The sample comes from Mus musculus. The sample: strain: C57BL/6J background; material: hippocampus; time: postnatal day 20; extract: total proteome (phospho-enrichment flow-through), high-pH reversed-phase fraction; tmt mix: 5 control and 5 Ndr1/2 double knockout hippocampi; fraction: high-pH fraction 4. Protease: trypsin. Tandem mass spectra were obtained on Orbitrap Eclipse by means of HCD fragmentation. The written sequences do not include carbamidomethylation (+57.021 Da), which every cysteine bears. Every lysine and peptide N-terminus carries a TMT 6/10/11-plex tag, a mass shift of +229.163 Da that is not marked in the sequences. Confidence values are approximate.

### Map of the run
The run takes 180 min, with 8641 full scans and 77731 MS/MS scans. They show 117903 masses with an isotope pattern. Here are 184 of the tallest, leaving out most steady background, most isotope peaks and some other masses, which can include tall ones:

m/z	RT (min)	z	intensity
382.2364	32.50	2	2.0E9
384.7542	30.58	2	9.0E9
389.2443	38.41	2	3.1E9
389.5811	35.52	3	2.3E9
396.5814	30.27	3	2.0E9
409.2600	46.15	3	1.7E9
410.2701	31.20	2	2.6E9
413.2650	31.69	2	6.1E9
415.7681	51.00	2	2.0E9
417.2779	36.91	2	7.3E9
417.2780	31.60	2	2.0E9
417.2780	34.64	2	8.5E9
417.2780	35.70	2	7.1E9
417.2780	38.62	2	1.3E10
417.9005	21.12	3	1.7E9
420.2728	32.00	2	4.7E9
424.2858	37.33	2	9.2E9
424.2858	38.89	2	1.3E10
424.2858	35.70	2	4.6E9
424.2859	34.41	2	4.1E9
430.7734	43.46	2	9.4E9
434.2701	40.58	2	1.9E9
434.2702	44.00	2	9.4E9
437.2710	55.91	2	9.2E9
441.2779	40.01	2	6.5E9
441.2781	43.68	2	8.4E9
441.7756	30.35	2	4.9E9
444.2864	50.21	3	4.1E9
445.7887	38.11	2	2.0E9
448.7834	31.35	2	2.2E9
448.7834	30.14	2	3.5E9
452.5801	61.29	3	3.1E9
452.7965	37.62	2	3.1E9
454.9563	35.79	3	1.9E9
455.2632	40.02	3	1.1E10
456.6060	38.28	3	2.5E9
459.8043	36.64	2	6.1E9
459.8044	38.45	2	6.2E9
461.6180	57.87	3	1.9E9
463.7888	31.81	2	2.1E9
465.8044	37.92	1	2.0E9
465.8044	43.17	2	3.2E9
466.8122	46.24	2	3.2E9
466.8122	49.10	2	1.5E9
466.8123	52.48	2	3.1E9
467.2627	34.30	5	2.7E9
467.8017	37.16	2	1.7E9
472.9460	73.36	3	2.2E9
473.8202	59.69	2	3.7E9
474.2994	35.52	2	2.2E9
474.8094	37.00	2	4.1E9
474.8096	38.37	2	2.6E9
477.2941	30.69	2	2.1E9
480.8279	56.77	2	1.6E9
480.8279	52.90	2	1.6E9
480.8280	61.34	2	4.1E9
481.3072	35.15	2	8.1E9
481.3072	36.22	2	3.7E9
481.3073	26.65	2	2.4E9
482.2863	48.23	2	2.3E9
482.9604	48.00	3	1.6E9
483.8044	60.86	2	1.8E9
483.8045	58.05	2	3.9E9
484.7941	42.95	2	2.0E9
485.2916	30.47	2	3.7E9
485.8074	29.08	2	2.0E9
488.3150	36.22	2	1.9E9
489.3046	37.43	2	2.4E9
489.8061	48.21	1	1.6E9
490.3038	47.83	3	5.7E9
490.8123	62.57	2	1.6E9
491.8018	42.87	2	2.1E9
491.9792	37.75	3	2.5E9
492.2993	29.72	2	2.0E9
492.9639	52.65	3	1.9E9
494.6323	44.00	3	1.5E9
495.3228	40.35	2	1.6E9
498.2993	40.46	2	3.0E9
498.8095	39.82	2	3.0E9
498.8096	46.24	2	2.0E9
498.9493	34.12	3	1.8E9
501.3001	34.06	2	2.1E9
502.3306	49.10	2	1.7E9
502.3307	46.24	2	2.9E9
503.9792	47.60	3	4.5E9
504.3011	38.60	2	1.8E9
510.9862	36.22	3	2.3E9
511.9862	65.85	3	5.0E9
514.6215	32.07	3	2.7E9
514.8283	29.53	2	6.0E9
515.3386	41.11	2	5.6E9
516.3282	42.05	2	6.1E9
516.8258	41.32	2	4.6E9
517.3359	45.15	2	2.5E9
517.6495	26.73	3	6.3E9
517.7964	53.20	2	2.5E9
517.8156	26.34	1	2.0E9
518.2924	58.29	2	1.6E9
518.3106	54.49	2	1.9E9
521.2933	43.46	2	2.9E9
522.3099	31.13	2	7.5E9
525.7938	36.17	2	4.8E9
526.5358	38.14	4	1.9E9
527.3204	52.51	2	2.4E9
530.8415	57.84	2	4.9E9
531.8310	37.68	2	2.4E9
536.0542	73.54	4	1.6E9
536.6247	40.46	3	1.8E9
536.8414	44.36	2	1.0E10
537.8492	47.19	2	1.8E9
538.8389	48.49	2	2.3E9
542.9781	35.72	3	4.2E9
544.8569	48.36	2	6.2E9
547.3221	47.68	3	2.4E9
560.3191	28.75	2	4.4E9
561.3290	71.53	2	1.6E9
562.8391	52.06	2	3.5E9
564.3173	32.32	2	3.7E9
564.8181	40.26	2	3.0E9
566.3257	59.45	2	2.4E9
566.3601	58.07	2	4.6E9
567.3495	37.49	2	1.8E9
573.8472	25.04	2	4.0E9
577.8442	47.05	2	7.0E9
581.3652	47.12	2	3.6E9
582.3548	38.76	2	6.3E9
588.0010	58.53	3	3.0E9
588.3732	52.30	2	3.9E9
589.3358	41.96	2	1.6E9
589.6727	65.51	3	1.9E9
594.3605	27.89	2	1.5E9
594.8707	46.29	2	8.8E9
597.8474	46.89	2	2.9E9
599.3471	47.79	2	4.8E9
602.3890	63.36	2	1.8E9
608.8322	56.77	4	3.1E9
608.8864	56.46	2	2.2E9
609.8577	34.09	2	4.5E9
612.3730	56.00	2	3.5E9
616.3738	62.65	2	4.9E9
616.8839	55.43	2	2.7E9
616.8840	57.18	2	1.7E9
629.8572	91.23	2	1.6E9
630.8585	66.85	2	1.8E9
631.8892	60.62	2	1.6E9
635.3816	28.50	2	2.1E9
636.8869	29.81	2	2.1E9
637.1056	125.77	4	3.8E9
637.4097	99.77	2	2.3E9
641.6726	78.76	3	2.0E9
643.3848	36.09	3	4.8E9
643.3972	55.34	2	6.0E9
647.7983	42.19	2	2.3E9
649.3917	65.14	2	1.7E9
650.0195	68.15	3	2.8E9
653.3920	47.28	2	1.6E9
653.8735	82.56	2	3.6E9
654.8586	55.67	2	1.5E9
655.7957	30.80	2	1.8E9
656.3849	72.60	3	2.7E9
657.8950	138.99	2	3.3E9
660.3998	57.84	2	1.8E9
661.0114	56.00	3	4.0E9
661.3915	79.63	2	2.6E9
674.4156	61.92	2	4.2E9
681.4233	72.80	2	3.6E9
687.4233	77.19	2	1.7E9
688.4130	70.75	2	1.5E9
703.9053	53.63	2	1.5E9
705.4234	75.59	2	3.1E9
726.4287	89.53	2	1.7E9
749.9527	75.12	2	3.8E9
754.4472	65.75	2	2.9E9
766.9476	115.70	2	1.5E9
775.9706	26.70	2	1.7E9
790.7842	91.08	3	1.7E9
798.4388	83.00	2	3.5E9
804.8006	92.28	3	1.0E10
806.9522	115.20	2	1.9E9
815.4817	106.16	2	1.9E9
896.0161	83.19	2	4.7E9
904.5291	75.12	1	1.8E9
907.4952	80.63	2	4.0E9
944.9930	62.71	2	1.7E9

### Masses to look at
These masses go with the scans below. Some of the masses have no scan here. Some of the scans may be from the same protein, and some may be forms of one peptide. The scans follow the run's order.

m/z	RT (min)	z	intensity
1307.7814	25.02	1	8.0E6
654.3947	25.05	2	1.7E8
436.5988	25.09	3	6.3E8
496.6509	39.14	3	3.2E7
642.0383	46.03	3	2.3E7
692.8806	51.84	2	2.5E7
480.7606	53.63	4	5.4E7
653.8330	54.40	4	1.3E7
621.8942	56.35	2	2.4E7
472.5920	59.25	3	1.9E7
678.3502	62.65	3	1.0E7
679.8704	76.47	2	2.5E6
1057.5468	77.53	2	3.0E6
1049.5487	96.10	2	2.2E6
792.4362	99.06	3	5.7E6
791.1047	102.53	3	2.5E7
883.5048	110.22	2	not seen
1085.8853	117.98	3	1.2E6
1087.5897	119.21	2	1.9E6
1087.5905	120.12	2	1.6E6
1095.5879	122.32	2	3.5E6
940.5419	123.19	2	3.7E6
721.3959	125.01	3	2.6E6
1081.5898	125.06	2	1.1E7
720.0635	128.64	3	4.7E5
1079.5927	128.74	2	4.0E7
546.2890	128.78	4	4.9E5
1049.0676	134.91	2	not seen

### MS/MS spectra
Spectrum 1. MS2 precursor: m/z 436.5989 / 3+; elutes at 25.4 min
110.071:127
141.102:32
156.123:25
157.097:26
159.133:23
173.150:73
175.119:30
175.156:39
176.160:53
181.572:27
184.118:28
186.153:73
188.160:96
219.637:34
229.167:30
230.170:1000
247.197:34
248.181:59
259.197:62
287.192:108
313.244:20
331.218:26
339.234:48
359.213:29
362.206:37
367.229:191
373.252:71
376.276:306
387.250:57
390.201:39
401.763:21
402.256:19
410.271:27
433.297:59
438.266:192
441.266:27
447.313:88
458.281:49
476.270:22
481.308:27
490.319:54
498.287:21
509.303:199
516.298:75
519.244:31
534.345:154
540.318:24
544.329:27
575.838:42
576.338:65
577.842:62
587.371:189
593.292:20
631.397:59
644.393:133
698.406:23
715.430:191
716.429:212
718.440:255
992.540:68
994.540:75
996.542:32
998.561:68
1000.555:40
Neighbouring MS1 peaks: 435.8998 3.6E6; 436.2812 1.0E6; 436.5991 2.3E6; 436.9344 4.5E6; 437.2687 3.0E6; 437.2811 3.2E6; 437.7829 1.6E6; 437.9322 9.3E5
Peak labels: 376.28 (y1+ +K); 447.31 (y2+ +A); 534.35 (y3+ +S); 631.40 (y4+ +P); 367.23 (b1+ +H); 184.12 (b1++); 438.27 (b2+ +A); 219.64 (b2++); 509.30 (b3+ +A); 339.23 (a1+); 410.27 (a2+); 481.31 (a3+); 110.07 (imm(H)); 230.17 (whole tag)
Best hit: HAAPAPSAK (0.99)
From: Dihydropyrimidinase-related protein 1 (Crmp1, P97427)

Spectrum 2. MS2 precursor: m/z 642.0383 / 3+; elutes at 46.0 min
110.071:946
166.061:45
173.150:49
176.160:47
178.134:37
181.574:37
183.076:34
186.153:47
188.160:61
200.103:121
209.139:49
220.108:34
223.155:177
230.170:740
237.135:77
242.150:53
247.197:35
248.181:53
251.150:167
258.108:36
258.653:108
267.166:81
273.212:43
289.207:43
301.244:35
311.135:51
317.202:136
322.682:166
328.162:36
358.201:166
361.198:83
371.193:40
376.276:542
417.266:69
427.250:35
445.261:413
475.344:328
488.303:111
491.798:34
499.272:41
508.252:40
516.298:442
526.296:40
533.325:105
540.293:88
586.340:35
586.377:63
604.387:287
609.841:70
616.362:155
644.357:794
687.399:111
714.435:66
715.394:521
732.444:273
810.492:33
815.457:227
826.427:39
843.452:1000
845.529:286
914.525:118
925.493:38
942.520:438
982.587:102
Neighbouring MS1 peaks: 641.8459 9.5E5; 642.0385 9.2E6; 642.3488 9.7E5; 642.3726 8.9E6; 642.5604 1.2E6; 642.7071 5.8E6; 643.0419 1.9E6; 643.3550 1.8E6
Peak labels: 376.28 (y1+ +K); 475.34 (y2+ +V); 604.39 (y3+ +E); 732.44 (y4+ +Q); 845.53 (y5+ +L); 982.59 (y6+ +H); 491.80 (y6++); 317.20 (b1+ +S); 445.26 (b2+ +Q); 516.30 (b3+ +A); 644.36 (b4+ +Q); 715.39 (b5+ +A); 843.45 (b6+ +Q); 942.52 (b7+ +V); 540.29 (b8++ +H); 586.38 (y3-H2O+); 714.44 (y4-H2O+); 427.25 (b2-H2O+); 499.27 (b3-NH3+); 826.43 (b6-NH3+); 925.49 (b7-NH3+); 289.21 (a1+); 417.27 (a2+); 488.30 (a3+); 616.36 (a4+); 687.40 (a5+); 815.46 (a6+); 914.53 (a7+); 200.10 (internal QA); 209.14 (internal VH-CO); 223.16 (internal HL-CO); 237.14 (internal VH); 242.15 (internal LQ); 251.15 (internal HL); 258.11 (internal QE); 328.16 (internal QAQ); 371.19 (internal LQE); 508.25 (internal HLQE); 110.07 (imm(H)); 230.17 (whole tag)
Best hit: SQAQAQVHLQEVK (0.99)
From: Synaptotagmin-5 (Syt5, Q9R0N5)

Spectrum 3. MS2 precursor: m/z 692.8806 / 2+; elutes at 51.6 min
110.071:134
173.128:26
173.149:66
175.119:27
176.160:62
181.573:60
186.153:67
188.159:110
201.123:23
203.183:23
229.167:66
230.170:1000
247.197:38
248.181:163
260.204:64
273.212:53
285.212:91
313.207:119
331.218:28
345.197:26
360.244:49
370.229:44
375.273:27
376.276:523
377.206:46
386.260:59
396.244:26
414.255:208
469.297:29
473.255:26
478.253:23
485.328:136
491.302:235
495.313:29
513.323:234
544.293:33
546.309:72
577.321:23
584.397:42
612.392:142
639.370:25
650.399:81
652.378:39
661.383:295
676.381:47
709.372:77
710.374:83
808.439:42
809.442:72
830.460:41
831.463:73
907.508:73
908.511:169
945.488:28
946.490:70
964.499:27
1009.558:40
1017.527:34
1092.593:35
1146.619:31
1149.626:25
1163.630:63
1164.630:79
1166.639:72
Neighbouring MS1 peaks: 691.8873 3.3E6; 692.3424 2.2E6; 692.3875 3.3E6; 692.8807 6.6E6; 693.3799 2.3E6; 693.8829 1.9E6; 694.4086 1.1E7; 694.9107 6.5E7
Peak labels: 376.28 (y1+ +K); 491.30 (y2+ +D); 709.37 (y3+ +W(diox)); 808.44 (y4+ +V); 907.51 (y5+ +V); 377.21 (b1+ +M(ox)); 478.25 (b2+ +T); 577.32 (b3+ +V); 414.26 (b2-CH4SO+); 513.32 (b3-CH4SO+); 612.39 (b4-CH4SO+); 830.46 (b5-CH4SO+); 945.49 (b6-CH4SO+); 230.17 (whole tag)
Best hit: M(ox)TVVW(diox)DK (0.90)
From: Dihydropyrimidinase-related protein 1 (Crmp1, P97427)

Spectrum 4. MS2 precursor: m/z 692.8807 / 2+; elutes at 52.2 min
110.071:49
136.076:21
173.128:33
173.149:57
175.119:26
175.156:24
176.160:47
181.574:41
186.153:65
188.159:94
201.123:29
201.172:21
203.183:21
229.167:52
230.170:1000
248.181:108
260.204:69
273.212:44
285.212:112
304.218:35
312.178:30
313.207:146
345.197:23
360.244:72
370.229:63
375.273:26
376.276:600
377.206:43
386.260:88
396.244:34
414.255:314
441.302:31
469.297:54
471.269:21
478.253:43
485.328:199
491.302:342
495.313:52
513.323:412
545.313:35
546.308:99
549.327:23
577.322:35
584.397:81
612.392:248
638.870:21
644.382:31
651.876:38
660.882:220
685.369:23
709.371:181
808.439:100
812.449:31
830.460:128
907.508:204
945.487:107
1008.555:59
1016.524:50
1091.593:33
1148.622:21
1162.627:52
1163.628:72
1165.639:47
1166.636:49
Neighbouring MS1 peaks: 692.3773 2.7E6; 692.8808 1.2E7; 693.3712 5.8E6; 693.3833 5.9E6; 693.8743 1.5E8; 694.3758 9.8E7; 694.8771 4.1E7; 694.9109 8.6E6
Same precursor as scan 3. The peaks in common include scan 3's b1+, b2+, b3+, y1+, y2+, y3+, y4+ and y5+.
Peak labels: 376.28 (y1+ +K); 491.30 (y2+ +D); 709.37 (y3+ +W(diox)); 808.44 (y4+ +V); 907.51 (y5+ +V); 1008.56 (y6+ +T); 377.21 (b1+ +M(ox)); 478.25 (b2+ +T); 577.32 (b3+ +V); 414.26 (b2-CH4SO+); 513.32 (b3-CH4SO+); 612.39 (b4-CH4SO+); 830.46 (b5-CH4SO+); 945.49 (b6-CH4SO+); 549.33 (a3+); 660.88 (precursor-CH4SO++); 230.17 (whole tag)
Best hit: M(ox)TVVW(diox)DK (0.90)
From: Dihydropyrimidinase-related protein 1 (Crmp1, P97427)

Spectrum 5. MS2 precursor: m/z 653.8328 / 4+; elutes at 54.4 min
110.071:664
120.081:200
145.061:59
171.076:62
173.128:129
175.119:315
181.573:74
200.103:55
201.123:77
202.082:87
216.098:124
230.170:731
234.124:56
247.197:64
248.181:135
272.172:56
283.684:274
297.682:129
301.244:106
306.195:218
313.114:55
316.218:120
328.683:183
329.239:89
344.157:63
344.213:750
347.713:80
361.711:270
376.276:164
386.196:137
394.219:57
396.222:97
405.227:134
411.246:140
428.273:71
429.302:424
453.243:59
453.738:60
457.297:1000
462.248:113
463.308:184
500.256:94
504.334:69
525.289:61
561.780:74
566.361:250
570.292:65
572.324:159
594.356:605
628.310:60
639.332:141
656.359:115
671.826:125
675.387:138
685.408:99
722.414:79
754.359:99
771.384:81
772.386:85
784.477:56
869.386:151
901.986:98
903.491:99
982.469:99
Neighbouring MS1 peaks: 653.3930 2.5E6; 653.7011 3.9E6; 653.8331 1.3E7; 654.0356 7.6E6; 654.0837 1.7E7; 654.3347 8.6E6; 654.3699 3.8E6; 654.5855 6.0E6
Peak labels: 175.12 (y1+ +R); 428.27 (y3+ +PR); 656.36 (y5+ +NN); 328.68 (y5++); 771.38 (y6+ +D); 386.20 (y6++); 500.26 (y8++ +ID); 628.31 (y11++ +GAQ); 671.83 (y12++ +S); 344.21 (b1+ +N); 457.30 (b2+ +L); 594.36 (b3+ +H); 297.68 (b3++); 722.41 (b4+ +Q); 361.71 (b4++); 405.23 (b5++ +S); 462.25 (b6++ +N); 411.25 (y3-NH3+); 525.29 (y4-NH3+); 639.33 (y5-NH3+); 754.36 (y6-NH3+); 869.39 (y7-NH3+); 982.47 (y8-NH3+); 396.22 (b5-H2O++); 453.24 (b6-H2O++); 453.74 (b6-NH3++); 570.29 (b8-H2O++); 316.22 (a1+); 429.30 (a2+); 566.36 (a3+); 145.06 (internal SG); 173.13 (internal SL-CO); 200.10 (internal AQ); 201.12 (internal SL); 202.08 (internal SN); 216.10 (internal QS); 344.16 (internal SGAQ); 110.07 (imm(H)); 120.08 (imm(F)); 230.17 (whole tag)
Best hit: NLHQSNFSLSGAQIDDNNPRR (0.99)
From: Dihydropyrimidinase-related protein 1 (Crmp1, P97427)
Probably co-isolated: VNEIVETNRPDSK/3 at m/z 653.70, with 376.28 (y1+); 463.31 (y2+); 572.32 (b3+); 675.39 (y4+); 685.41 (b4+); 784.48 (b5+)

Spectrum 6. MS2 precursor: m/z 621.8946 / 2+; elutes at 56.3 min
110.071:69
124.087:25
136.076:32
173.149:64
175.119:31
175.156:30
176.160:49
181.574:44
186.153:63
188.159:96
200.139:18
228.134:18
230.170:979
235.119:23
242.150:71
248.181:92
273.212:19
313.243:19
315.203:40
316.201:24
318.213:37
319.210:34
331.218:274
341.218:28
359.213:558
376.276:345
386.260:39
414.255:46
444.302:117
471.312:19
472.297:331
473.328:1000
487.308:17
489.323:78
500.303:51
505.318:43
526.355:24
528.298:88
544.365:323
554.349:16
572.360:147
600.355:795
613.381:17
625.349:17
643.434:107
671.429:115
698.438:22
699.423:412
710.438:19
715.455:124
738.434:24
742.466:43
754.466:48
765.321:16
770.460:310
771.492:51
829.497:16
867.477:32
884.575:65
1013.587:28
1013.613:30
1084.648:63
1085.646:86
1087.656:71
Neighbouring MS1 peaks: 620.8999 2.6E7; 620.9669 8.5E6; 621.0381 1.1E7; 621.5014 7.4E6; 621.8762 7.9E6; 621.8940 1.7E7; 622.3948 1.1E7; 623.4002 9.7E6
Peak labels: 376.28 (y1+ +K); 473.33 (y2+ +P); 544.37 (y3+ +A); 643.43 (y4+ +V); 771.49 (y5+ +Q); 884.58 (y6+ +L); 359.21 (b1+ +E); 472.30 (b2+ +L); 600.36 (b3+ +Q); 699.42 (b4+ +V); 770.46 (b5+ +A); 526.36 (y3-H2O+); 754.47 (y5-NH3+); 331.22 (a1+); 444.30 (a2+); 572.36 (a3+); 671.43 (a4+); 742.47 (a5+); 613.38 (precursor-NH3++); 200.14 (internal QV-CO); 228.13 (internal QV); 242.15 (internal LQ); 341.22 (internal LQV); 230.17 (whole tag)
Best hit: ELQVAPK (0.99)
From: Synaptotagmin-5 (Syt5, Q9R0N5)

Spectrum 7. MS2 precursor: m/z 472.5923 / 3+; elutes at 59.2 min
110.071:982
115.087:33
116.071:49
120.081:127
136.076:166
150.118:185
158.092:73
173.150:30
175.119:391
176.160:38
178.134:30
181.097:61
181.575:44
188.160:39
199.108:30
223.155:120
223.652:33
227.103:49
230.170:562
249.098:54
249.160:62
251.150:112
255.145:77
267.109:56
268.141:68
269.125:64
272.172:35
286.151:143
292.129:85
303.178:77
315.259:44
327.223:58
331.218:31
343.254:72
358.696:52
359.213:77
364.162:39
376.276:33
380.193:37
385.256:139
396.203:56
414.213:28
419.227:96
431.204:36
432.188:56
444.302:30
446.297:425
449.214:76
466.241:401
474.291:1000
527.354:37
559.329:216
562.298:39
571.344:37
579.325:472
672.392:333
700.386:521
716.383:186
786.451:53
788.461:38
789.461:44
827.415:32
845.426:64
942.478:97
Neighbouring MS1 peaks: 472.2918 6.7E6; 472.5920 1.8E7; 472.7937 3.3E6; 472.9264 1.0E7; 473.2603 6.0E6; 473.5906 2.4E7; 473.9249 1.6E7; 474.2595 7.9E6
Peak labels: 175.12 (y1+ +R); 303.18 (y2+ +Q); 466.24 (y3+ +Y); 579.33 (y4+ +L); 716.38 (y5+ +H); 358.70 (y5++); 845.43 (y6+ +E); 942.48 (y7+ +P); 327.22 (b1+ +P); 474.29 (b2+ +F); 571.34 (b3+ +P); 700.39 (b4+ +E); 419.23 (b5++ +H); 158.09 (y1-NH3+); 286.15 (y2-NH3+); 449.21 (y3-NH3+); 562.30 (y4-NH3+); 827.42 (y6-H2O+); 414.21 (y6-H2O++); 446.30 (a2+); 672.39 (a4+); 199.11 (internal PE-CO); 223.16 (internal HL-CO); 227.10 (internal PE); 249.10 (internal EH-H2O); 251.15 (internal HL); 267.11 (internal EH); 292.13 (internal YQ); 364.16 (internal PEH); 380.19 (internal EHL); 110.07 (imm(H)); 120.08 (imm(F)); 136.08 (imm(Y)); 230.17 (whole tag)
Best hit: PFPEHLYQR (0.99)
From: Dihydropyrimidinase-related protein 1 (Crmp1, P97427)

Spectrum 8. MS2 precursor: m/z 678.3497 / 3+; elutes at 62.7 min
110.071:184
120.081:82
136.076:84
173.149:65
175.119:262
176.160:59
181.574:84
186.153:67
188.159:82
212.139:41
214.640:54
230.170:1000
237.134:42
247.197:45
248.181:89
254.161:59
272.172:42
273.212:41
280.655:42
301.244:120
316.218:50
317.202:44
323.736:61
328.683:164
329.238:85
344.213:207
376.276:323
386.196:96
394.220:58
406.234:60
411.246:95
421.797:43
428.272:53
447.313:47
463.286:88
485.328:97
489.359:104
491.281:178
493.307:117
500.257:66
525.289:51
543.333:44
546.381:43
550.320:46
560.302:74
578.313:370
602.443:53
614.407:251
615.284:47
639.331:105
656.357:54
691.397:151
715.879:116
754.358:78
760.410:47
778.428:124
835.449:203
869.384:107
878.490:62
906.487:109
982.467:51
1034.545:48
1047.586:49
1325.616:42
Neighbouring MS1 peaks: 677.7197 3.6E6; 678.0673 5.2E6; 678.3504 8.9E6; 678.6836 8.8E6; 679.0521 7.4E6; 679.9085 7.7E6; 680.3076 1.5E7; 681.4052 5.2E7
Against scan 5, the neutral mass is about 579.27 Da lighter. Shared peaks include that scan's b1+, y1+, y3+, y5+, y5++ and y6++.
Peak labels: 175.12 (y1+ +R); 428.27 (y3+ +PR); 214.64 (y3++); 656.36 (y5+ +NN); 328.68 (y5++); 386.20 (y6++ +D); 344.21 (b1+ +N); 491.28 (b2+ +F); 578.31 (b3+ +S); 691.40 (b4+ +L); 778.43 (b5+ +S); 835.45 (b6+ +G); 906.49 (b7+ +A); 1034.55 (b8+ +Q); 411.25 (y3-NH3+); 525.29 (y4-NH3+); 639.33 (y5-NH3+); 754.36 (y6-NH3+); 869.38 (y7-NH3+); 982.47 (y8-NH3+); 1325.62 (y12-NH3+); 560.30 (b3-H2O+); 316.22 (a1+); 463.29 (a2+); 550.32 (a3+); 878.49 (a7+); 254.16 (internal PR); 120.08 (imm(F)); 230.17 (whole tag)
Best hit: NFSLSGAQIDDNNPRR (0.99)
From: Dihydropyrimidinase-related protein 1 (Crmp1, P97427)

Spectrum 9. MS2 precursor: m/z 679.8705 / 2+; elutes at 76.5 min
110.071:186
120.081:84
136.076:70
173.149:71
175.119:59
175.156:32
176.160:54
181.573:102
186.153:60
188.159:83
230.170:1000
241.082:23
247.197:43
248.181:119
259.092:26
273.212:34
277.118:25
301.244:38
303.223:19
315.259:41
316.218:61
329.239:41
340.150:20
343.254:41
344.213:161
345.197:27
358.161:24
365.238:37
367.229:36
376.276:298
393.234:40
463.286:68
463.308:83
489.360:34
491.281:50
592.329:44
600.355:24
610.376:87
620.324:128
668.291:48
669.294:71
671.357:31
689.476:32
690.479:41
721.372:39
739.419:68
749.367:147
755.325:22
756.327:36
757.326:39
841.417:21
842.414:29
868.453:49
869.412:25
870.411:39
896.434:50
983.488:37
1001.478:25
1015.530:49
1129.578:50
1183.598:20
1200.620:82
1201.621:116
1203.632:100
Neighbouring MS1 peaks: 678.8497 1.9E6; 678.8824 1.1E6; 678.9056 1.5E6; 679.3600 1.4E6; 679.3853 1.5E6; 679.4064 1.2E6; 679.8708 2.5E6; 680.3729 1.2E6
Peak labels: 376.28 (y1+ +K); 463.31 (y2+ +S); 610.38 (y3+ +F); 739.42 (y4+ +E); 868.45 (y5+ +E); 1015.53 (y6+ +F); 344.21 (b1+ +N); 491.28 (b2+ +F); 620.32 (b3+ +E); 749.37 (b4+ +E); 896.43 (b5+ +F); 316.22 (a1+); 463.29 (a2+); 592.33 (a3+); 721.37 (a4+); 671.36 (precursor-NH3++); 120.08 (imm(F)); 230.17 (whole tag)
Best hit: NFEEFSK (0.99)
From: Mediator of RNA polymerase II transcription subunit 1 (Med1, Q925J9)

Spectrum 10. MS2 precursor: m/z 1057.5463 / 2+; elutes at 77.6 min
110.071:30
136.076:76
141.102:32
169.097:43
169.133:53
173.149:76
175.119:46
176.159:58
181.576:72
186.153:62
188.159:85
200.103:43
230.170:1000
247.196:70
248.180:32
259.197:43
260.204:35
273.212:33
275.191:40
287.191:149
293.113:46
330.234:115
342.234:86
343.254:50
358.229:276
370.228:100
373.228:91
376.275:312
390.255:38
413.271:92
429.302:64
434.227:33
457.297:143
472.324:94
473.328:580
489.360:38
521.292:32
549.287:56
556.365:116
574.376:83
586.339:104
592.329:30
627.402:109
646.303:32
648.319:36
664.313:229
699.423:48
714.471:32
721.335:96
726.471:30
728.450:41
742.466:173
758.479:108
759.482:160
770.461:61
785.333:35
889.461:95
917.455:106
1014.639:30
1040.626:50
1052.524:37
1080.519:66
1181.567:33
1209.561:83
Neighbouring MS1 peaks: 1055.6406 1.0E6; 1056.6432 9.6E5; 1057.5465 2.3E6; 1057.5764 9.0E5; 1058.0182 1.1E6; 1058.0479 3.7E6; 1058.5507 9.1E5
Peak labels: 376.28 (y1+ +K); 473.33 (y2+ +P); 574.38 (y3+ +T); 742.47 (y5+ +PA); 287.19 (b1+ +G); 785.33 (b5+); 556.37 (y3-H2O+); 627.40 (y4-H2O+); 259.20 (a1+); 136.08 (imm(Y)); 230.17 (whole tag)
Best hit: GM(diox)YDGPVYEVPATPK (0.40)
From: Dihydropyrimidinase-related protein 1 (Crmp1, P97427), if the peptide is right

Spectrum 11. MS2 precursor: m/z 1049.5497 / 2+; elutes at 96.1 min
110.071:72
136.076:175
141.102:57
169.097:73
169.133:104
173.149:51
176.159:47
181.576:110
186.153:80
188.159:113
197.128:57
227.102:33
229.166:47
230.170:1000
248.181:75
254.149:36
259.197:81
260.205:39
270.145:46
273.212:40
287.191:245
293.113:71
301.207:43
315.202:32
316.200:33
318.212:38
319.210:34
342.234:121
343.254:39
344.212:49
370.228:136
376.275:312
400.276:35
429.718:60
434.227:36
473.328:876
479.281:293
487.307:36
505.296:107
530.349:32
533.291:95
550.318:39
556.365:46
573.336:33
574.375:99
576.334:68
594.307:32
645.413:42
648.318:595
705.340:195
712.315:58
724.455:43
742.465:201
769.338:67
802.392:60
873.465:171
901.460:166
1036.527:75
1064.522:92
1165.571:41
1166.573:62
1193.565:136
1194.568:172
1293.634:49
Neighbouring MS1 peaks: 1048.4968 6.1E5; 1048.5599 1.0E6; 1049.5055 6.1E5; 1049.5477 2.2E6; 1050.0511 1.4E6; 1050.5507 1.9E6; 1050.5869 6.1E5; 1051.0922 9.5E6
Peak labels: 376.28 (y1+ +K); 473.33 (y2+ +P); 574.38 (y3+ +T); 645.41 (y4+ +A); 742.47 (y5+ +P); 287.19 (b1+ +G); 434.23 (b2+ +M(ox)); 712.32 (b4+ +YD); 769.34 (b5+ +G); 556.37 (y3-H2O+); 724.46 (y5-H2O+); 370.23 (b2-CH4SO+); 533.29 (b3-CH4SO+); 648.32 (b4-CH4SO+); 705.34 (b5-CH4SO+); 802.39 (b6-CH4SO+); 901.46 (b7-CH4SO+); 1064.52 (b8-CH4SO+); 1193.57 (b9-CH4SO+); 259.20 (a1+); 254.15 (internal GPV); 270.15 (internal PAT); 136.08 (imm(Y)); 230.17 (whole tag); 1194.57 (b9-CH4SO+ isotope)
Best hit: GM(ox)YDGPVYEVPATPK (0.99)
From: Dihydropyrimidinase-related protein 1 (Crmp1, P97427)

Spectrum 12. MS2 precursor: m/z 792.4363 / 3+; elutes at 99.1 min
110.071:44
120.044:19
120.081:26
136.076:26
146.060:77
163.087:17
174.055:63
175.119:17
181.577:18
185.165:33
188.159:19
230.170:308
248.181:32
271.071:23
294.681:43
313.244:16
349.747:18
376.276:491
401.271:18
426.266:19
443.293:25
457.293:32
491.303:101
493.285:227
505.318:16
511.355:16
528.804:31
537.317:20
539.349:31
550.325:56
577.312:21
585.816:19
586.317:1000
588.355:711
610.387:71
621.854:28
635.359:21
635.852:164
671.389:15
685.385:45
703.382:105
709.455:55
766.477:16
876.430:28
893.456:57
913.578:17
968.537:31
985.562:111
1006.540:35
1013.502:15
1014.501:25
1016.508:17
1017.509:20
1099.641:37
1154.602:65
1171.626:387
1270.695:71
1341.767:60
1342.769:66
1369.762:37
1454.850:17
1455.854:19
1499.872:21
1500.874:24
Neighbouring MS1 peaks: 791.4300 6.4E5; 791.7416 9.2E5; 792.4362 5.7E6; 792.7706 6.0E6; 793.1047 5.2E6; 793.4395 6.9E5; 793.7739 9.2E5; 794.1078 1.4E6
Peak labels: 376.28 (y1+ +K); 491.30 (y2+ +D); 588.36 (y3+ +P); 294.68 (y3++); 703.38 (y4+ +D); 893.46 (y5+ +W(kyn)); 1006.54 (y6+ +I); 443.29 (b2+ +GR); 985.56 (b8+); 493.29 (b8++); 528.80 (b9++ +A); 1171.63 (b10+ +D); 586.32 (b10++); 1270.70 (b11+ +V); 635.85 (b11++); 1369.76 (b12+ +V); 685.39 (b12++); 876.43 (y5-NH3+); 426.27 (b2-NH3+); 539.35 (b3-NH3+); 610.39 (b4-NH3+); 709.46 (b5-NH3+); 766.48 (b6-NH3+); 968.54 (b8-NH3+); 1154.60 (b10-NH3+); 577.31 (b10-H2O++); 1341.77 (a12+); 230.17 (whole tag); 1342.77 (a12+ isotope)
Best hit: GRIAVGSDADVVIW(kyn)DPDK (0.90)
From: Dihydropyrimidinase-related protein 1 (Crmp1, P97427)

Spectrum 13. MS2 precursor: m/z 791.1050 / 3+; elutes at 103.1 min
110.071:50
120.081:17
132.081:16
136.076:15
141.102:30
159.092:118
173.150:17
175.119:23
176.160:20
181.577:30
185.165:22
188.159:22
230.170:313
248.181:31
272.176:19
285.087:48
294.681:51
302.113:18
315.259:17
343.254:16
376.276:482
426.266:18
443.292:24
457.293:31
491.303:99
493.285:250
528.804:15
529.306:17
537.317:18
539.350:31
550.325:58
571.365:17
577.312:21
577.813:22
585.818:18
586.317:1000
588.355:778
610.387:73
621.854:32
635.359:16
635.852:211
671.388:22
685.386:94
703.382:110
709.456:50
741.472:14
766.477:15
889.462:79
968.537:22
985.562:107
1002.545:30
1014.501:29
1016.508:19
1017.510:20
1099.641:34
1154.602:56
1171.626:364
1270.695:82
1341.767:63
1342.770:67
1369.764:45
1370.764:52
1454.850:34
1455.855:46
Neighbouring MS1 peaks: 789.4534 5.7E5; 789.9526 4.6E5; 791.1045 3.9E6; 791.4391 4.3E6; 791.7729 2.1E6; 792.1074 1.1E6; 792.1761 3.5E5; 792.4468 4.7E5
Relative to scan 12, this peptide measures about 3.99 Da lighter. The peaks in common include scan 12's b11++, b12+, b12++, y1+, y2+, y3+, y3++ and y4+. Shifted by that mass: that scan's y5+ to 889.46, y6+ to 1002.55.
Peak labels: 376.28 (y1+ +K); 491.30 (y2+ +D); 588.36 (y3+ +P); 294.68 (y3++); 703.38 (y4+ +D); 889.46 (y5+ +W); 1002.55 (y6+ +I); 443.29 (b2+ +GR); 985.56 (b8+); 493.29 (b8++); 528.80 (b9++ +A); 1171.63 (b10+ +D); 586.32 (b10++); 1270.70 (b11+ +V); 635.85 (b11++); 1369.76 (b12+ +V); 685.39 (b12++); 426.27 (b2-NH3+); 539.35 (b3-NH3+); 610.39 (b4-NH3+); 709.46 (b5-NH3+); 766.48 (b6-NH3+); 968.54 (b8-NH3+); 1154.60 (b10-NH3+); 577.31 (b10-H2O++); 1341.77 (a12+); 302.11 (internal WD); 159.09 (imm(W)); 230.17 (whole tag); 529.31 (b9++ isotope); 577.81 (b10-H2O++ isotope); 1342.77 (a12+ isotope); 1370.76 (b12+ isotope)
Best hit: GRIAVGSDADVVIWDPDK (0.99)
From: Dihydropyrimidinase-related protein 1 (Crmp1, P97427)

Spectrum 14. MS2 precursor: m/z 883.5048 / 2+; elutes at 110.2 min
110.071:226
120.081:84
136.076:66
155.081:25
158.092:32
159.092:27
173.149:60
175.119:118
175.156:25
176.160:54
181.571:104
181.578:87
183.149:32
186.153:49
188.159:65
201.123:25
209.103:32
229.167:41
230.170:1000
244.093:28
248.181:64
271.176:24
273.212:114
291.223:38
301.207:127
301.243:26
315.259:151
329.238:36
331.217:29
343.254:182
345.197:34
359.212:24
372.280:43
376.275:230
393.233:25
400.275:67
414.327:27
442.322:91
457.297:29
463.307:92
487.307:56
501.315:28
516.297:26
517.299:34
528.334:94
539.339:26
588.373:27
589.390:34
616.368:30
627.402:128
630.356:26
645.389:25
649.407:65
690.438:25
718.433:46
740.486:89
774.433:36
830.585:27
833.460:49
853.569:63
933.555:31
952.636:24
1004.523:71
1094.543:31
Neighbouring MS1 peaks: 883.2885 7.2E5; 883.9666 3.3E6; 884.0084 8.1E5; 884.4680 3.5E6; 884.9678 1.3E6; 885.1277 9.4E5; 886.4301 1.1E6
Peak labels: 376.28 (y1+ +K); 463.31 (y2+ +S); 649.41 (y4+ +SV); 933.56 (y7+ +GNI); 343.25 (b1+ +I); 442.32 (b2+ +V); 589.39 (b3+ +F); 718.43 (b4+ +E); 833.46 (b5+ +D); 1004.52 (b7+ +GN); 315.26 (a1+); 414.33 (a2+); 690.44 (a4+); 120.08 (imm(F)); 230.17 (whole tag)
Best hit: IVFEDGNISVSK (0.99)
From: Dihydropyrimidinase-related protein 1 (Crmp1, P97427)
Probably co-isolated: AVSWTFSEENVIR/2 at m/z 883.97, with 175.12 (y1+); 400.28 (b2+); 487.31 (b3+); 501.32 (y4+); 630.36 (y5+); 774.43 (b5+); 1094.54 (y9+)

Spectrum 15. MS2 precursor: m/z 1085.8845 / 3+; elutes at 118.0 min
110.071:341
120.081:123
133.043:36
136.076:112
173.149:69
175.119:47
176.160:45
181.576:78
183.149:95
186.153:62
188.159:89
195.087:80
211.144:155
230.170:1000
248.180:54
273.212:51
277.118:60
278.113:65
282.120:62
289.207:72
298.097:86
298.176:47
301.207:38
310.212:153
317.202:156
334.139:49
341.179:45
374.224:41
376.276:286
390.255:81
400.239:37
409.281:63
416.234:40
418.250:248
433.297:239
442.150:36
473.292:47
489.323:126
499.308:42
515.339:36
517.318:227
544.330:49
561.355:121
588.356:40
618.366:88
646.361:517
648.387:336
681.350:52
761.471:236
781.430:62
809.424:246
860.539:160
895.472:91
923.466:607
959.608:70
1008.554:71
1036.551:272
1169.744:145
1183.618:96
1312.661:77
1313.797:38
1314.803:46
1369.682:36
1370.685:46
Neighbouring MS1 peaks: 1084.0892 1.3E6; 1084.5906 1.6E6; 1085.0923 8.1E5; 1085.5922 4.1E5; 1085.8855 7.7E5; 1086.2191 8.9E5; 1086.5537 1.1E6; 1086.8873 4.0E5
Peak labels: 376.28 (y1+ +K); 433.30 (y2+ +G); 561.36 (y3+ +Q); 648.39 (y4+ +S); 761.47 (y5+ +I); 860.54 (y6+ +V); 959.61 (y7+ +V); 1169.74 (y9+ +PL); 1313.80 (y11+ +GS); 317.20 (b1+ +S); 418.25 (b2+ +T); 517.32 (b3+ +V); 646.36 (b4+ +E); 809.42 (b5+ +Y); 923.47 (b6+ +N); 1036.55 (b7+ +I); 1183.62 (b8+ +F); 1312.66 (b9+ +E); 1369.68 (b10+ +G); 544.33 (y3-NH3+); 400.24 (b2-H2O+); 499.31 (b3-H2O+); 289.21 (a1+); 390.26 (a2+); 489.32 (a3+); 618.37 (a4+); 781.43 (a5+); 895.47 (a6+); 1008.55 (a7+); 183.15 (internal PL-CO); 195.09 (internal HG); 211.14 (internal PL); 277.12 (internal FE); 278.11 (internal YN); 282.12 (internal HGS); 298.10 (internal CH); 298.18 (internal SPL); 310.21 (internal PLV); 334.14 (internal FEG); 409.28 (internal PLVV); 442.15 (internal CHGS); 110.07 (imm(H)); 120.08 (imm(F)); 133.04 (imm(C(cam))); 136.08 (imm(Y)); 230.17 (whole tag); 1314.80 (y11+ isotope); 1370.69 (b10+ isotope)
Best hit: STVEYNIFEGM(ox)ECHGSPLVVISQGK (0.99)
From: Dihydropyrimidinase-related protein 1 (Crmp1, P97427)

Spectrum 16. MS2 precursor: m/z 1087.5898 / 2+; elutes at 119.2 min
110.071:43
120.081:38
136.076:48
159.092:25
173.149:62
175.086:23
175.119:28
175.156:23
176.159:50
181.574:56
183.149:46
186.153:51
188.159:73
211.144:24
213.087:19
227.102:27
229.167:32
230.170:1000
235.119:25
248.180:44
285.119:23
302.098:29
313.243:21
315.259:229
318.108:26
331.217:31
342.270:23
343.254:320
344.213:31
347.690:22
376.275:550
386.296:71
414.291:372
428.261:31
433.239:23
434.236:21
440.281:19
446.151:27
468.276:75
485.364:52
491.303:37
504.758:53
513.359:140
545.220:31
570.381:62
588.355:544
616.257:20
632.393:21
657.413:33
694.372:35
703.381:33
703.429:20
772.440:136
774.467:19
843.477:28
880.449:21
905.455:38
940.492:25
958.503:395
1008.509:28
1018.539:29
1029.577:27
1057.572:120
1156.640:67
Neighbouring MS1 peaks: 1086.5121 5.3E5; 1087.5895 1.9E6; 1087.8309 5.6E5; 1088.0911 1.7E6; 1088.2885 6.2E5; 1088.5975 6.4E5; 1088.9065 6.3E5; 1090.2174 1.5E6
Relative to scan 13, this peptide measures about 197.13 Da lighter. Shared peaks include that scan's y1+, y2+, y3+ and y4+.
Peak labels: 376.28 (y1+ +K); 491.30 (y2+ +D); 588.36 (y3+ +P); 703.38 (y4+ +D); 905.46 (y5+ +W(ox)); 1018.54 (y6+ +I); 343.25 (b1+ +I); 414.29 (b2+ +A); 513.36 (b3+ +V); 570.38 (b4+ +G); 657.41 (b5+ +S); 772.44 (b6+ +D); 843.48 (b7+ +A); 958.50 (b8+ +D); 1057.57 (b9+ +V); 1156.64 (b10+ +V); 940.49 (b8-H2O+); 315.26 (a1+); 386.30 (a2+); 485.36 (a3+); 1029.58 (a9+); 213.09 (internal DP); 302.10 (internal DAD); 318.11 (internal W(ox)D); 159.09 (imm(W)); 230.17 (whole tag)
Best hit: IAVGSDADVVIW(ox)DPDK (0.90)
From: Dihydropyrimidinase-related protein 1 (Crmp1, P97427)

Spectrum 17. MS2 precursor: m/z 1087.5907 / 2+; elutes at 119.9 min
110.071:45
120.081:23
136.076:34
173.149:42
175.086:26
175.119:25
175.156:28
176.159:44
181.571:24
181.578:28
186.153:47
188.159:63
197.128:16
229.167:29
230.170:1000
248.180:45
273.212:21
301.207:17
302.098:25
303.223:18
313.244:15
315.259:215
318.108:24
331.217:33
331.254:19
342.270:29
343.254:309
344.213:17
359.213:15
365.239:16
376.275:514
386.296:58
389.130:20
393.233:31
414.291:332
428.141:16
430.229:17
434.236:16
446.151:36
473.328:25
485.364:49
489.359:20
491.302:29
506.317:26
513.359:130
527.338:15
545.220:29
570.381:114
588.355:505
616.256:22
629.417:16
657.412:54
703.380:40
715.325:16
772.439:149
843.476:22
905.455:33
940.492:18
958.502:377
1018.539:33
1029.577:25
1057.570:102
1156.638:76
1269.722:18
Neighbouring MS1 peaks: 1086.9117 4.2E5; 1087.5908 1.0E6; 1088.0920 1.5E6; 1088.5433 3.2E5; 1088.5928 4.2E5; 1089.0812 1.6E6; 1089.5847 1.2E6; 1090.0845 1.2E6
Same precursor as scan 16. Shared peaks include scan 16's b9+, b10+, y1+, y2+, y3+, y4+, y5+ and y6+.
Peak labels: 376.28 (y1+ +K); 491.30 (y2+ +D); 588.36 (y3+ +P); 703.38 (y4+ +D); 905.46 (y5+ +W(ox)); 1018.54 (y6+ +I); 343.25 (b1+ +I); 414.29 (b2+ +A); 513.36 (b3+ +V); 570.38 (b4+ +G); 657.41 (b5+ +S); 772.44 (b6+ +D); 843.48 (b7+ +A); 958.50 (b8+ +D); 1057.57 (b9+ +V); 1156.64 (b10+ +V); 1269.72 (b11+ +I); 940.49 (b8-H2O+); 315.26 (a1+); 386.30 (a2+); 485.36 (a3+); 629.42 (a5+); 1029.58 (a9+); 302.10 (internal DAD); 318.11 (internal W(ox)D); 389.13 (internal SDAD); 230.17 (whole tag)
Best hit: IAVGSDADVVIW(ox)DPDK (0.90)
From: Dihydropyrimidinase-related protein 1 (Crmp1, P97427)

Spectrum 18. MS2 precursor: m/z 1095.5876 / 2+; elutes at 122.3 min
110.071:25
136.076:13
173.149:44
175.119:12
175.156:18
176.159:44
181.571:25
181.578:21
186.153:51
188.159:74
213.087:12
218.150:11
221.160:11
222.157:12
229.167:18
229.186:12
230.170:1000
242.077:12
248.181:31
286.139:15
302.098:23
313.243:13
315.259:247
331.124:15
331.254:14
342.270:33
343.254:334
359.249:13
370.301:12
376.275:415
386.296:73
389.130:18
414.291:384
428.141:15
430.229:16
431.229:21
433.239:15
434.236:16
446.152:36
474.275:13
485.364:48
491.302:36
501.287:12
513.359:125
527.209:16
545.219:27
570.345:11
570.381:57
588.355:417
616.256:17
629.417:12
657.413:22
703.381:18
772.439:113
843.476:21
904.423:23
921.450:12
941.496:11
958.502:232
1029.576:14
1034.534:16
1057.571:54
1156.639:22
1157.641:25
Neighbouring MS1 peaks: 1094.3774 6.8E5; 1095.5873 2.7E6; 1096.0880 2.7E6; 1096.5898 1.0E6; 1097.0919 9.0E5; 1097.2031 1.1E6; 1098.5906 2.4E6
Compared with scan 17, this peptide measures about 15.99 Da heavier. Recurring here: that scan's b7+, b8+, b9+, b10+, y1+, y2+, y3+ and y4+. Shifted by that mass: that scan's y5+ to 921.45, y6+ to 1034.53.
Peak labels: 376.28 (y1+ +K); 491.30 (y2+ +D); 588.36 (y3+ +P); 703.38 (y4+ +D); 921.45 (y5+ +W(diox)); 1034.53 (y6+ +I); 343.25 (b1+ +I); 414.29 (b2+ +A); 513.36 (b3+ +V); 570.38 (b4+ +G); 657.41 (b5+ +S); 772.44 (b6+ +D); 843.48 (b7+ +A); 958.50 (b8+ +D); 1057.57 (b9+ +V); 1156.64 (b10+ +V); 359.25 (y1-NH3+); 474.28 (y2-NH3+); 570.35 (y3-H2O+); 904.42 (y5-NH3+); 315.26 (a1+); 386.30 (a2+); 485.36 (a3+); 629.42 (a5+); 1029.58 (a9+); 213.09 (internal DP); 286.14 (internal ADV); 302.10 (internal DAD); 331.12 (internal GSDA); 389.13 (internal SDAD); 431.23 (internal VIW(diox)); 230.17 (whole tag); 1157.64 (b10+ isotope)
Best hit: IAVGSDADVVIW(diox)DPDK (0.90)
From: Dihydropyrimidinase-related protein 1 (Crmp1, P97427)

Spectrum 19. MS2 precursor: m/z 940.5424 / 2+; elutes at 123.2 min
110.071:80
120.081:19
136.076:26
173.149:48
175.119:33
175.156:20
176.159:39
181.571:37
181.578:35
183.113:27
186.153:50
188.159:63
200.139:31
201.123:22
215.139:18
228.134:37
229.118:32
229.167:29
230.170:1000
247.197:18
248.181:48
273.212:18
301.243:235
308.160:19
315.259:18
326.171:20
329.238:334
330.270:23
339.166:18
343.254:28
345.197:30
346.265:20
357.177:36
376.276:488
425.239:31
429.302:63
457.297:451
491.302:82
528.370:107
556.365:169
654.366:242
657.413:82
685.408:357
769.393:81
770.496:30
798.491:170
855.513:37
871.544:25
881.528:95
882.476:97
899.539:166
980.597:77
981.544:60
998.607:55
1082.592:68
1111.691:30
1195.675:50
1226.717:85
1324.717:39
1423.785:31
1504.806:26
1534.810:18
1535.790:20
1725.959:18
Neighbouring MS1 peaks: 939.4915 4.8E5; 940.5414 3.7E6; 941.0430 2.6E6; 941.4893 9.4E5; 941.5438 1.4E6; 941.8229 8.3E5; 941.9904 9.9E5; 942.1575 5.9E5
Peak labels: 376.28 (y1+ +K); 491.30 (y2+ +D); 654.37 (y3+ +Y); 769.39 (y4+ +D); 882.48 (y5+ +L); 981.54 (y6+ +V); 1082.59 (y7+ +T); 1195.68 (y8+ +L); 1324.72 (y9+ +E); 1423.79 (y10+ +V); 329.24 (b1+ +V); 457.30 (b2+ +Q); 556.37 (b3+ +V); 685.41 (b4+ +E); 798.49 (b5+ +L); 899.54 (b6+ +T); 998.61 (b7+ +V); 1111.69 (b8+ +L); 1226.72 (b9+ +D); 1504.81 (b11+ +YD); 1534.81 (y11-NH3+); 881.53 (b6-H2O+); 980.60 (b7-H2O+); 301.24 (a1+); 429.30 (a2+); 528.37 (a3+); 657.41 (a4+); 770.50 (a5+); 871.54 (a6+); 183.11 (internal TV-H2O); 200.14 (internal QV-CO); 201.12 (internal TV); 215.14 (internal LT); 228.13 (internal QV); 229.12 (internal VE); 339.17 (internal QVE-H2O); 357.18 (internal QVE); 136.08 (imm(Y)); 230.17 (whole tag)
Best hit: VQVELTVLDYDK (0.99)
From: Synaptotagmin-5 (Syt5, Q9R0N5)

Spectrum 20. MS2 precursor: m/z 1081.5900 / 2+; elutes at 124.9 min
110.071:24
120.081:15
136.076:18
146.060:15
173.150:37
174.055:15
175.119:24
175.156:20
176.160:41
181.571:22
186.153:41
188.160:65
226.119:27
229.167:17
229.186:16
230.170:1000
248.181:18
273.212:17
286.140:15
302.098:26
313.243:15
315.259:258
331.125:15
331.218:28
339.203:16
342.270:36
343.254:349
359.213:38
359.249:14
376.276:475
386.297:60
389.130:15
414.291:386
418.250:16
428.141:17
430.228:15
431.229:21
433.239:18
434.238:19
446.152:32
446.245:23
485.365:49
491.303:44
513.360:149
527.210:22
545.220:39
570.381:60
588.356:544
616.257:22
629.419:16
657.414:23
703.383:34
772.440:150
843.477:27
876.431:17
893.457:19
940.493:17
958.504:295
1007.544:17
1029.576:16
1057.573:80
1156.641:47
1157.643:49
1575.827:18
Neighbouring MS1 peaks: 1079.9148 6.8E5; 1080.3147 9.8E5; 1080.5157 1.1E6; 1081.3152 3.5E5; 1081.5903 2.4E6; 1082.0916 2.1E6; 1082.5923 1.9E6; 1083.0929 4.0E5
Against scan 12, this peptide measures about 213.12 Da lighter. Recurring here: scan 12's y1+, y2+, y3+, y4+ and y5+. Moved by the same mass: that scan's b8+ to 772.44 (b6+ here), b10+ to 958.50 (b8+ here), b11+ to 1057.57 (b9+ here), b12+ to 1156.64 (b10+ here).
Peak labels: 376.28 (y1+ +K); 491.30 (y2+ +D); 588.36 (y3+ +P); 703.38 (y4+ +D); 893.46 (y5+ +W(kyn)); 343.25 (b1+ +I); 414.29 (b2+ +A); 513.36 (b3+ +V); 570.38 (b4+ +G); 657.41 (b5+ +S); 772.44 (b6+ +D); 843.48 (b7+ +A); 958.50 (b8+ +D); 1057.57 (b9+ +V); 1156.64 (b10+ +V); 359.25 (y1-NH3+); 876.43 (y5-NH3+); 940.49 (b8-H2O+); 315.26 (a1+); 386.30 (a2+); 485.37 (a3+); 629.42 (a5+); 1029.58 (a9+); 286.14 (internal ADV); 302.10 (internal DAD); 331.13 (internal GSDA); 389.13 (internal SDAD); 230.17 (whole tag); 1157.64 (b10+ isotope)
Best hit: IAVGSDADVVIW(kyn)DPDK (0.90)
From: Dihydropyrimidinase-related protein 1 (Crmp1, P97427)

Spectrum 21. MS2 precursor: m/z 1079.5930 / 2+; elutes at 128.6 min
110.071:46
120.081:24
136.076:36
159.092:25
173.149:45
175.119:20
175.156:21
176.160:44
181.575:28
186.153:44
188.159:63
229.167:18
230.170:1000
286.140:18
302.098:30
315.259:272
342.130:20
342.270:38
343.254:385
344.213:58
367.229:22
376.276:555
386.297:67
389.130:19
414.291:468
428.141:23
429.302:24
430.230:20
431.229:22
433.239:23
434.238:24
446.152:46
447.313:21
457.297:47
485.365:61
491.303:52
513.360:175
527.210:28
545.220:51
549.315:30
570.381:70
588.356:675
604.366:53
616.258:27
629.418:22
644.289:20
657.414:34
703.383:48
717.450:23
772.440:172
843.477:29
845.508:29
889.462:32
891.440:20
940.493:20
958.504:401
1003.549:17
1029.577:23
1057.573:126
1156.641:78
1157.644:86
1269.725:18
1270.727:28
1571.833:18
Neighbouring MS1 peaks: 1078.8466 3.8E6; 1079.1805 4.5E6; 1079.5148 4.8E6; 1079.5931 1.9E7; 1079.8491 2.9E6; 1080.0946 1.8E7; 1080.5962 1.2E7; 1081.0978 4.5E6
Compared with scan 20, this peptide measures about 3.99 Da lighter. Recurring here: scan 20's b7+, b8+, b9+, b10+, y1+, y2+, y3+ and y4+. Moved by the same mass: that scan's y5+ to 889.46.
Peak labels: 376.28 (y1+ +K); 491.30 (y2+ +D); 588.36 (y3+ +P); 703.38 (y4+ +D); 889.46 (y5+ +W); 343.25 (b1+ +I); 414.29 (b2+ +A); 513.36 (b3+ +V); 570.38 (b4+ +G); 657.41 (b5+ +S); 772.44 (b6+ +D); 843.48 (b7+ +A); 958.50 (b8+ +D); 1057.57 (b9+ +V); 1156.64 (b10+ +V); 1269.73 (b11+ +I); 940.49 (b8-H2O+); 315.26 (a1+); 386.30 (a2+); 485.37 (a3+); 629.42 (a5+); 1029.58 (a9+); 286.14 (internal ADV); 302.10 (internal DAD); 389.13 (internal SDAD); 159.09 (imm(W)); 230.17 (whole tag); 1157.64 (b10+ isotope); 1270.73 (b11+ isotope)
Best hit: IAVGSDADVVIWDPDK (0.99)
From: Dihydropyrimidinase-related protein 1 (Crmp1, P97427)
Probably co-isolated: NIFLQYASTEVDGEHYM(ox)TPEDFVQR/3 at m/z 1078.85, with 175.12 (y1+); 457.30 (b2+); 549.32 (y4+); 604.37 (b3+); 717.45 (b4+); 845.51 (b5+)

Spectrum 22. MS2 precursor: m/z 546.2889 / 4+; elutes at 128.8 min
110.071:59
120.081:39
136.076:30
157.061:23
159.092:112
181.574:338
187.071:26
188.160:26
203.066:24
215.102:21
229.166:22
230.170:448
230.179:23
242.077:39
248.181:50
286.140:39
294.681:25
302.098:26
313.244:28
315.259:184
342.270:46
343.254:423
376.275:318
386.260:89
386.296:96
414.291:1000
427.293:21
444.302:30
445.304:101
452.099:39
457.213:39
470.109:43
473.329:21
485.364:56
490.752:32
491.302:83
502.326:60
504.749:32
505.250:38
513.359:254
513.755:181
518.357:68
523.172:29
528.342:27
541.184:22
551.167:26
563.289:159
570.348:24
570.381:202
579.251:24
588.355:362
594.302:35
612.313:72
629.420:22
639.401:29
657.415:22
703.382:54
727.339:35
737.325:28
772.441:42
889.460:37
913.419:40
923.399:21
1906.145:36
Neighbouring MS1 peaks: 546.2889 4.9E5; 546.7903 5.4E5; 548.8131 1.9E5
Compared with scan 21, the neutral mass is about 23.96 Da heavier. Recurring here: scan 21's b2+, b3+, b4+, b5+, b6+, y1+, y2+ and y3+. Shifted by that mass: scan 21's y4+ to 727.34, y5+ to 913.42.
Peak labels: 376.28 (y1+ +K); 491.30 (y2+ +D); 588.36 (y3+ +P); 294.68 (y3++); 727.34 (y4+ +D(al)); 913.42 (y5+ +W); 457.21 (y5++); 513.76 (y6++ +I); 563.29 (y7++ +V); 343.25 (b1+ +I); 414.29 (b2+ +A); 513.36 (b3+ +V); 570.38 (b4+ +G); 657.42 (b5+ +S); 772.44 (b6+ +D); 570.35 (y3-H2O+); 504.75 (y6-H2O++); 639.40 (b5-H2O+); 315.26 (a1+); 386.30 (a2+); 485.36 (a3+); 629.42 (a5+); 187.07 (internal DA); 203.07 (internal SD); 215.10 (internal DV); 286.14 (internal ADV); 302.10 (internal DAD); 159.09 (imm(W)); 230.17 (whole tag); 505.25 (y6-H2O++ isotope)
Best hit: IAVGSDADVVIWDPDK + an aluminium ion in place of three protons (+23.958 Da) (site open) (0.90)
From: Dihydropyrimidinase-related protein 1 (Crmp1, P97427)

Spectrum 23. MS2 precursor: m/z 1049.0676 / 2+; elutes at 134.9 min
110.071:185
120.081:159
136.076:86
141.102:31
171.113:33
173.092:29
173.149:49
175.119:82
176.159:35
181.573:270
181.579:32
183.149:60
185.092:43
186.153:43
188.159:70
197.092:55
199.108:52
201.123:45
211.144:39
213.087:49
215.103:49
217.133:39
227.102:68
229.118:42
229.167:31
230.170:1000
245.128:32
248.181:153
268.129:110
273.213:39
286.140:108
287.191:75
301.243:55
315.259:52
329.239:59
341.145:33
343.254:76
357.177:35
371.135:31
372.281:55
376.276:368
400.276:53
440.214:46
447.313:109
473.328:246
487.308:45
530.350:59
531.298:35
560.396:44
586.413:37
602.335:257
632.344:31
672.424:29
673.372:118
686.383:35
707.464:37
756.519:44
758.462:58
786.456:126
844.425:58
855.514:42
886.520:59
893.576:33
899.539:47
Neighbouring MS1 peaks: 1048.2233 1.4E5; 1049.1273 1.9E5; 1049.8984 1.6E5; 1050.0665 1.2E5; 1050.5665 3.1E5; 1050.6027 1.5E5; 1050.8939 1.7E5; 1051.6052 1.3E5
Peak labels: 376.28 (y1+ +K); 447.31 (y2+ +A); 560.40 (y3+ +I); 707.46 (y4+ +F); 287.19 (b1+ +G); 400.28 (b2+ +L); 487.31 (b3+ +S); 602.34 (b4+ +D); 673.37 (b5+ +A); 786.46 (b6+ +L); 899.54 (b7+ +I); 372.28 (a2+); 758.46 (a6+); 120.08 (imm(F)); 230.17 (whole tag)
Best hit: GLSDALICTDDFIAK (0.99)
From: Mediator of RNA polymerase II transcription subunit 1 (Med1, Q925J9)

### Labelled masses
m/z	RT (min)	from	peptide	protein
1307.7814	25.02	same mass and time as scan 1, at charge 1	HAAPAPSAK	Crmp1
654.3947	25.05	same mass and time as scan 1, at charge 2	HAAPAPSAK	Crmp1
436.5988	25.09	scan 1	HAAPAPSAK	Crmp1
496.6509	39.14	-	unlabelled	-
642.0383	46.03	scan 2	SQAQAQVHLQEVK	Syt5
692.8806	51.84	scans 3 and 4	M(ox)TVVW(diox)DK	Crmp1
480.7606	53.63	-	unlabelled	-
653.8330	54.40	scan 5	NLHQSNFSLSGAQIDDNNPRR	Crmp1
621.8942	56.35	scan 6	ELQVAPK	Syt5
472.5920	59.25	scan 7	PFPEHLYQR	Crmp1
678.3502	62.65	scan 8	NFSLSGAQIDDNNPRR	Crmp1
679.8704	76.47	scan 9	NFEEFSK	Med1
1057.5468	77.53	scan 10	GM(diox)YDGPVYEVPATPK (only a guess)	Crmp1, if the peptide is right
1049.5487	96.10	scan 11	GM(ox)YDGPVYEVPATPK	Crmp1
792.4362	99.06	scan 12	GRIAVGSDADVVIW(kyn)DPDK	Crmp1
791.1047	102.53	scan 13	GRIAVGSDADVVIWDPDK	Crmp1
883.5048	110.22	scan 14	IVFEDGNISVSK	Crmp1
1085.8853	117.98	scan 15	STVEYNIFEGM(ox)ECHGSPLVVISQGK	Crmp1
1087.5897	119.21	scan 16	IAVGSDADVVIW(ox)DPDK	Crmp1
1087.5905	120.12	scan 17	IAVGSDADVVIW(ox)DPDK	Crmp1
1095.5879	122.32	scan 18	IAVGSDADVVIW(diox)DPDK	Crmp1
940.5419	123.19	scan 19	VQVELTVLDYDK	Syt5
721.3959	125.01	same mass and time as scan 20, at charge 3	IAVGSDADVVIW(kyn)DPDK	Crmp1
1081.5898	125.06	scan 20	IAVGSDADVVIW(kyn)DPDK	Crmp1
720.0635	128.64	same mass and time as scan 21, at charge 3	IAVGSDADVVIWDPDK	Crmp1
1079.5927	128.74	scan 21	IAVGSDADVVIWDPDK	Crmp1
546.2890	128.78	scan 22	IAVGSDADVVIWDPDK with an aluminium ion in place of three protons (+23.958 Da) (unlocalised)	Crmp1
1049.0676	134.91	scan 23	GLSDALICTDDFIAK	Med1

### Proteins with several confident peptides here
- Scans 1, 3, 4, 5, 7, 8, 11, 12, 13, 14, 15, 16, 17, 18, 20, 21 and 22: 10 peptides of Dihydropyrimidinase-related protein 1 (Crmp1, P97427). These scans cover residues 362-368, 399-416, 427-463, 473-481, 497-520 and 533-553 of its 572 residues. Scan 10 may belong here too.
- Scans 2, 6 and 19: 3 peptides of Synaptotagmin-5 (Syt5, Q9R0N5). These scans cover residues 63-75, 228-234 and 322-333 of its 386 residues.
- Scans 9 and 23: 2 peptides of Mediator of RNA polymerase II transcription subunit 1 (Med1, Q925J9). These scans cover residues 146-152 and 482-496 of its 1575 residues.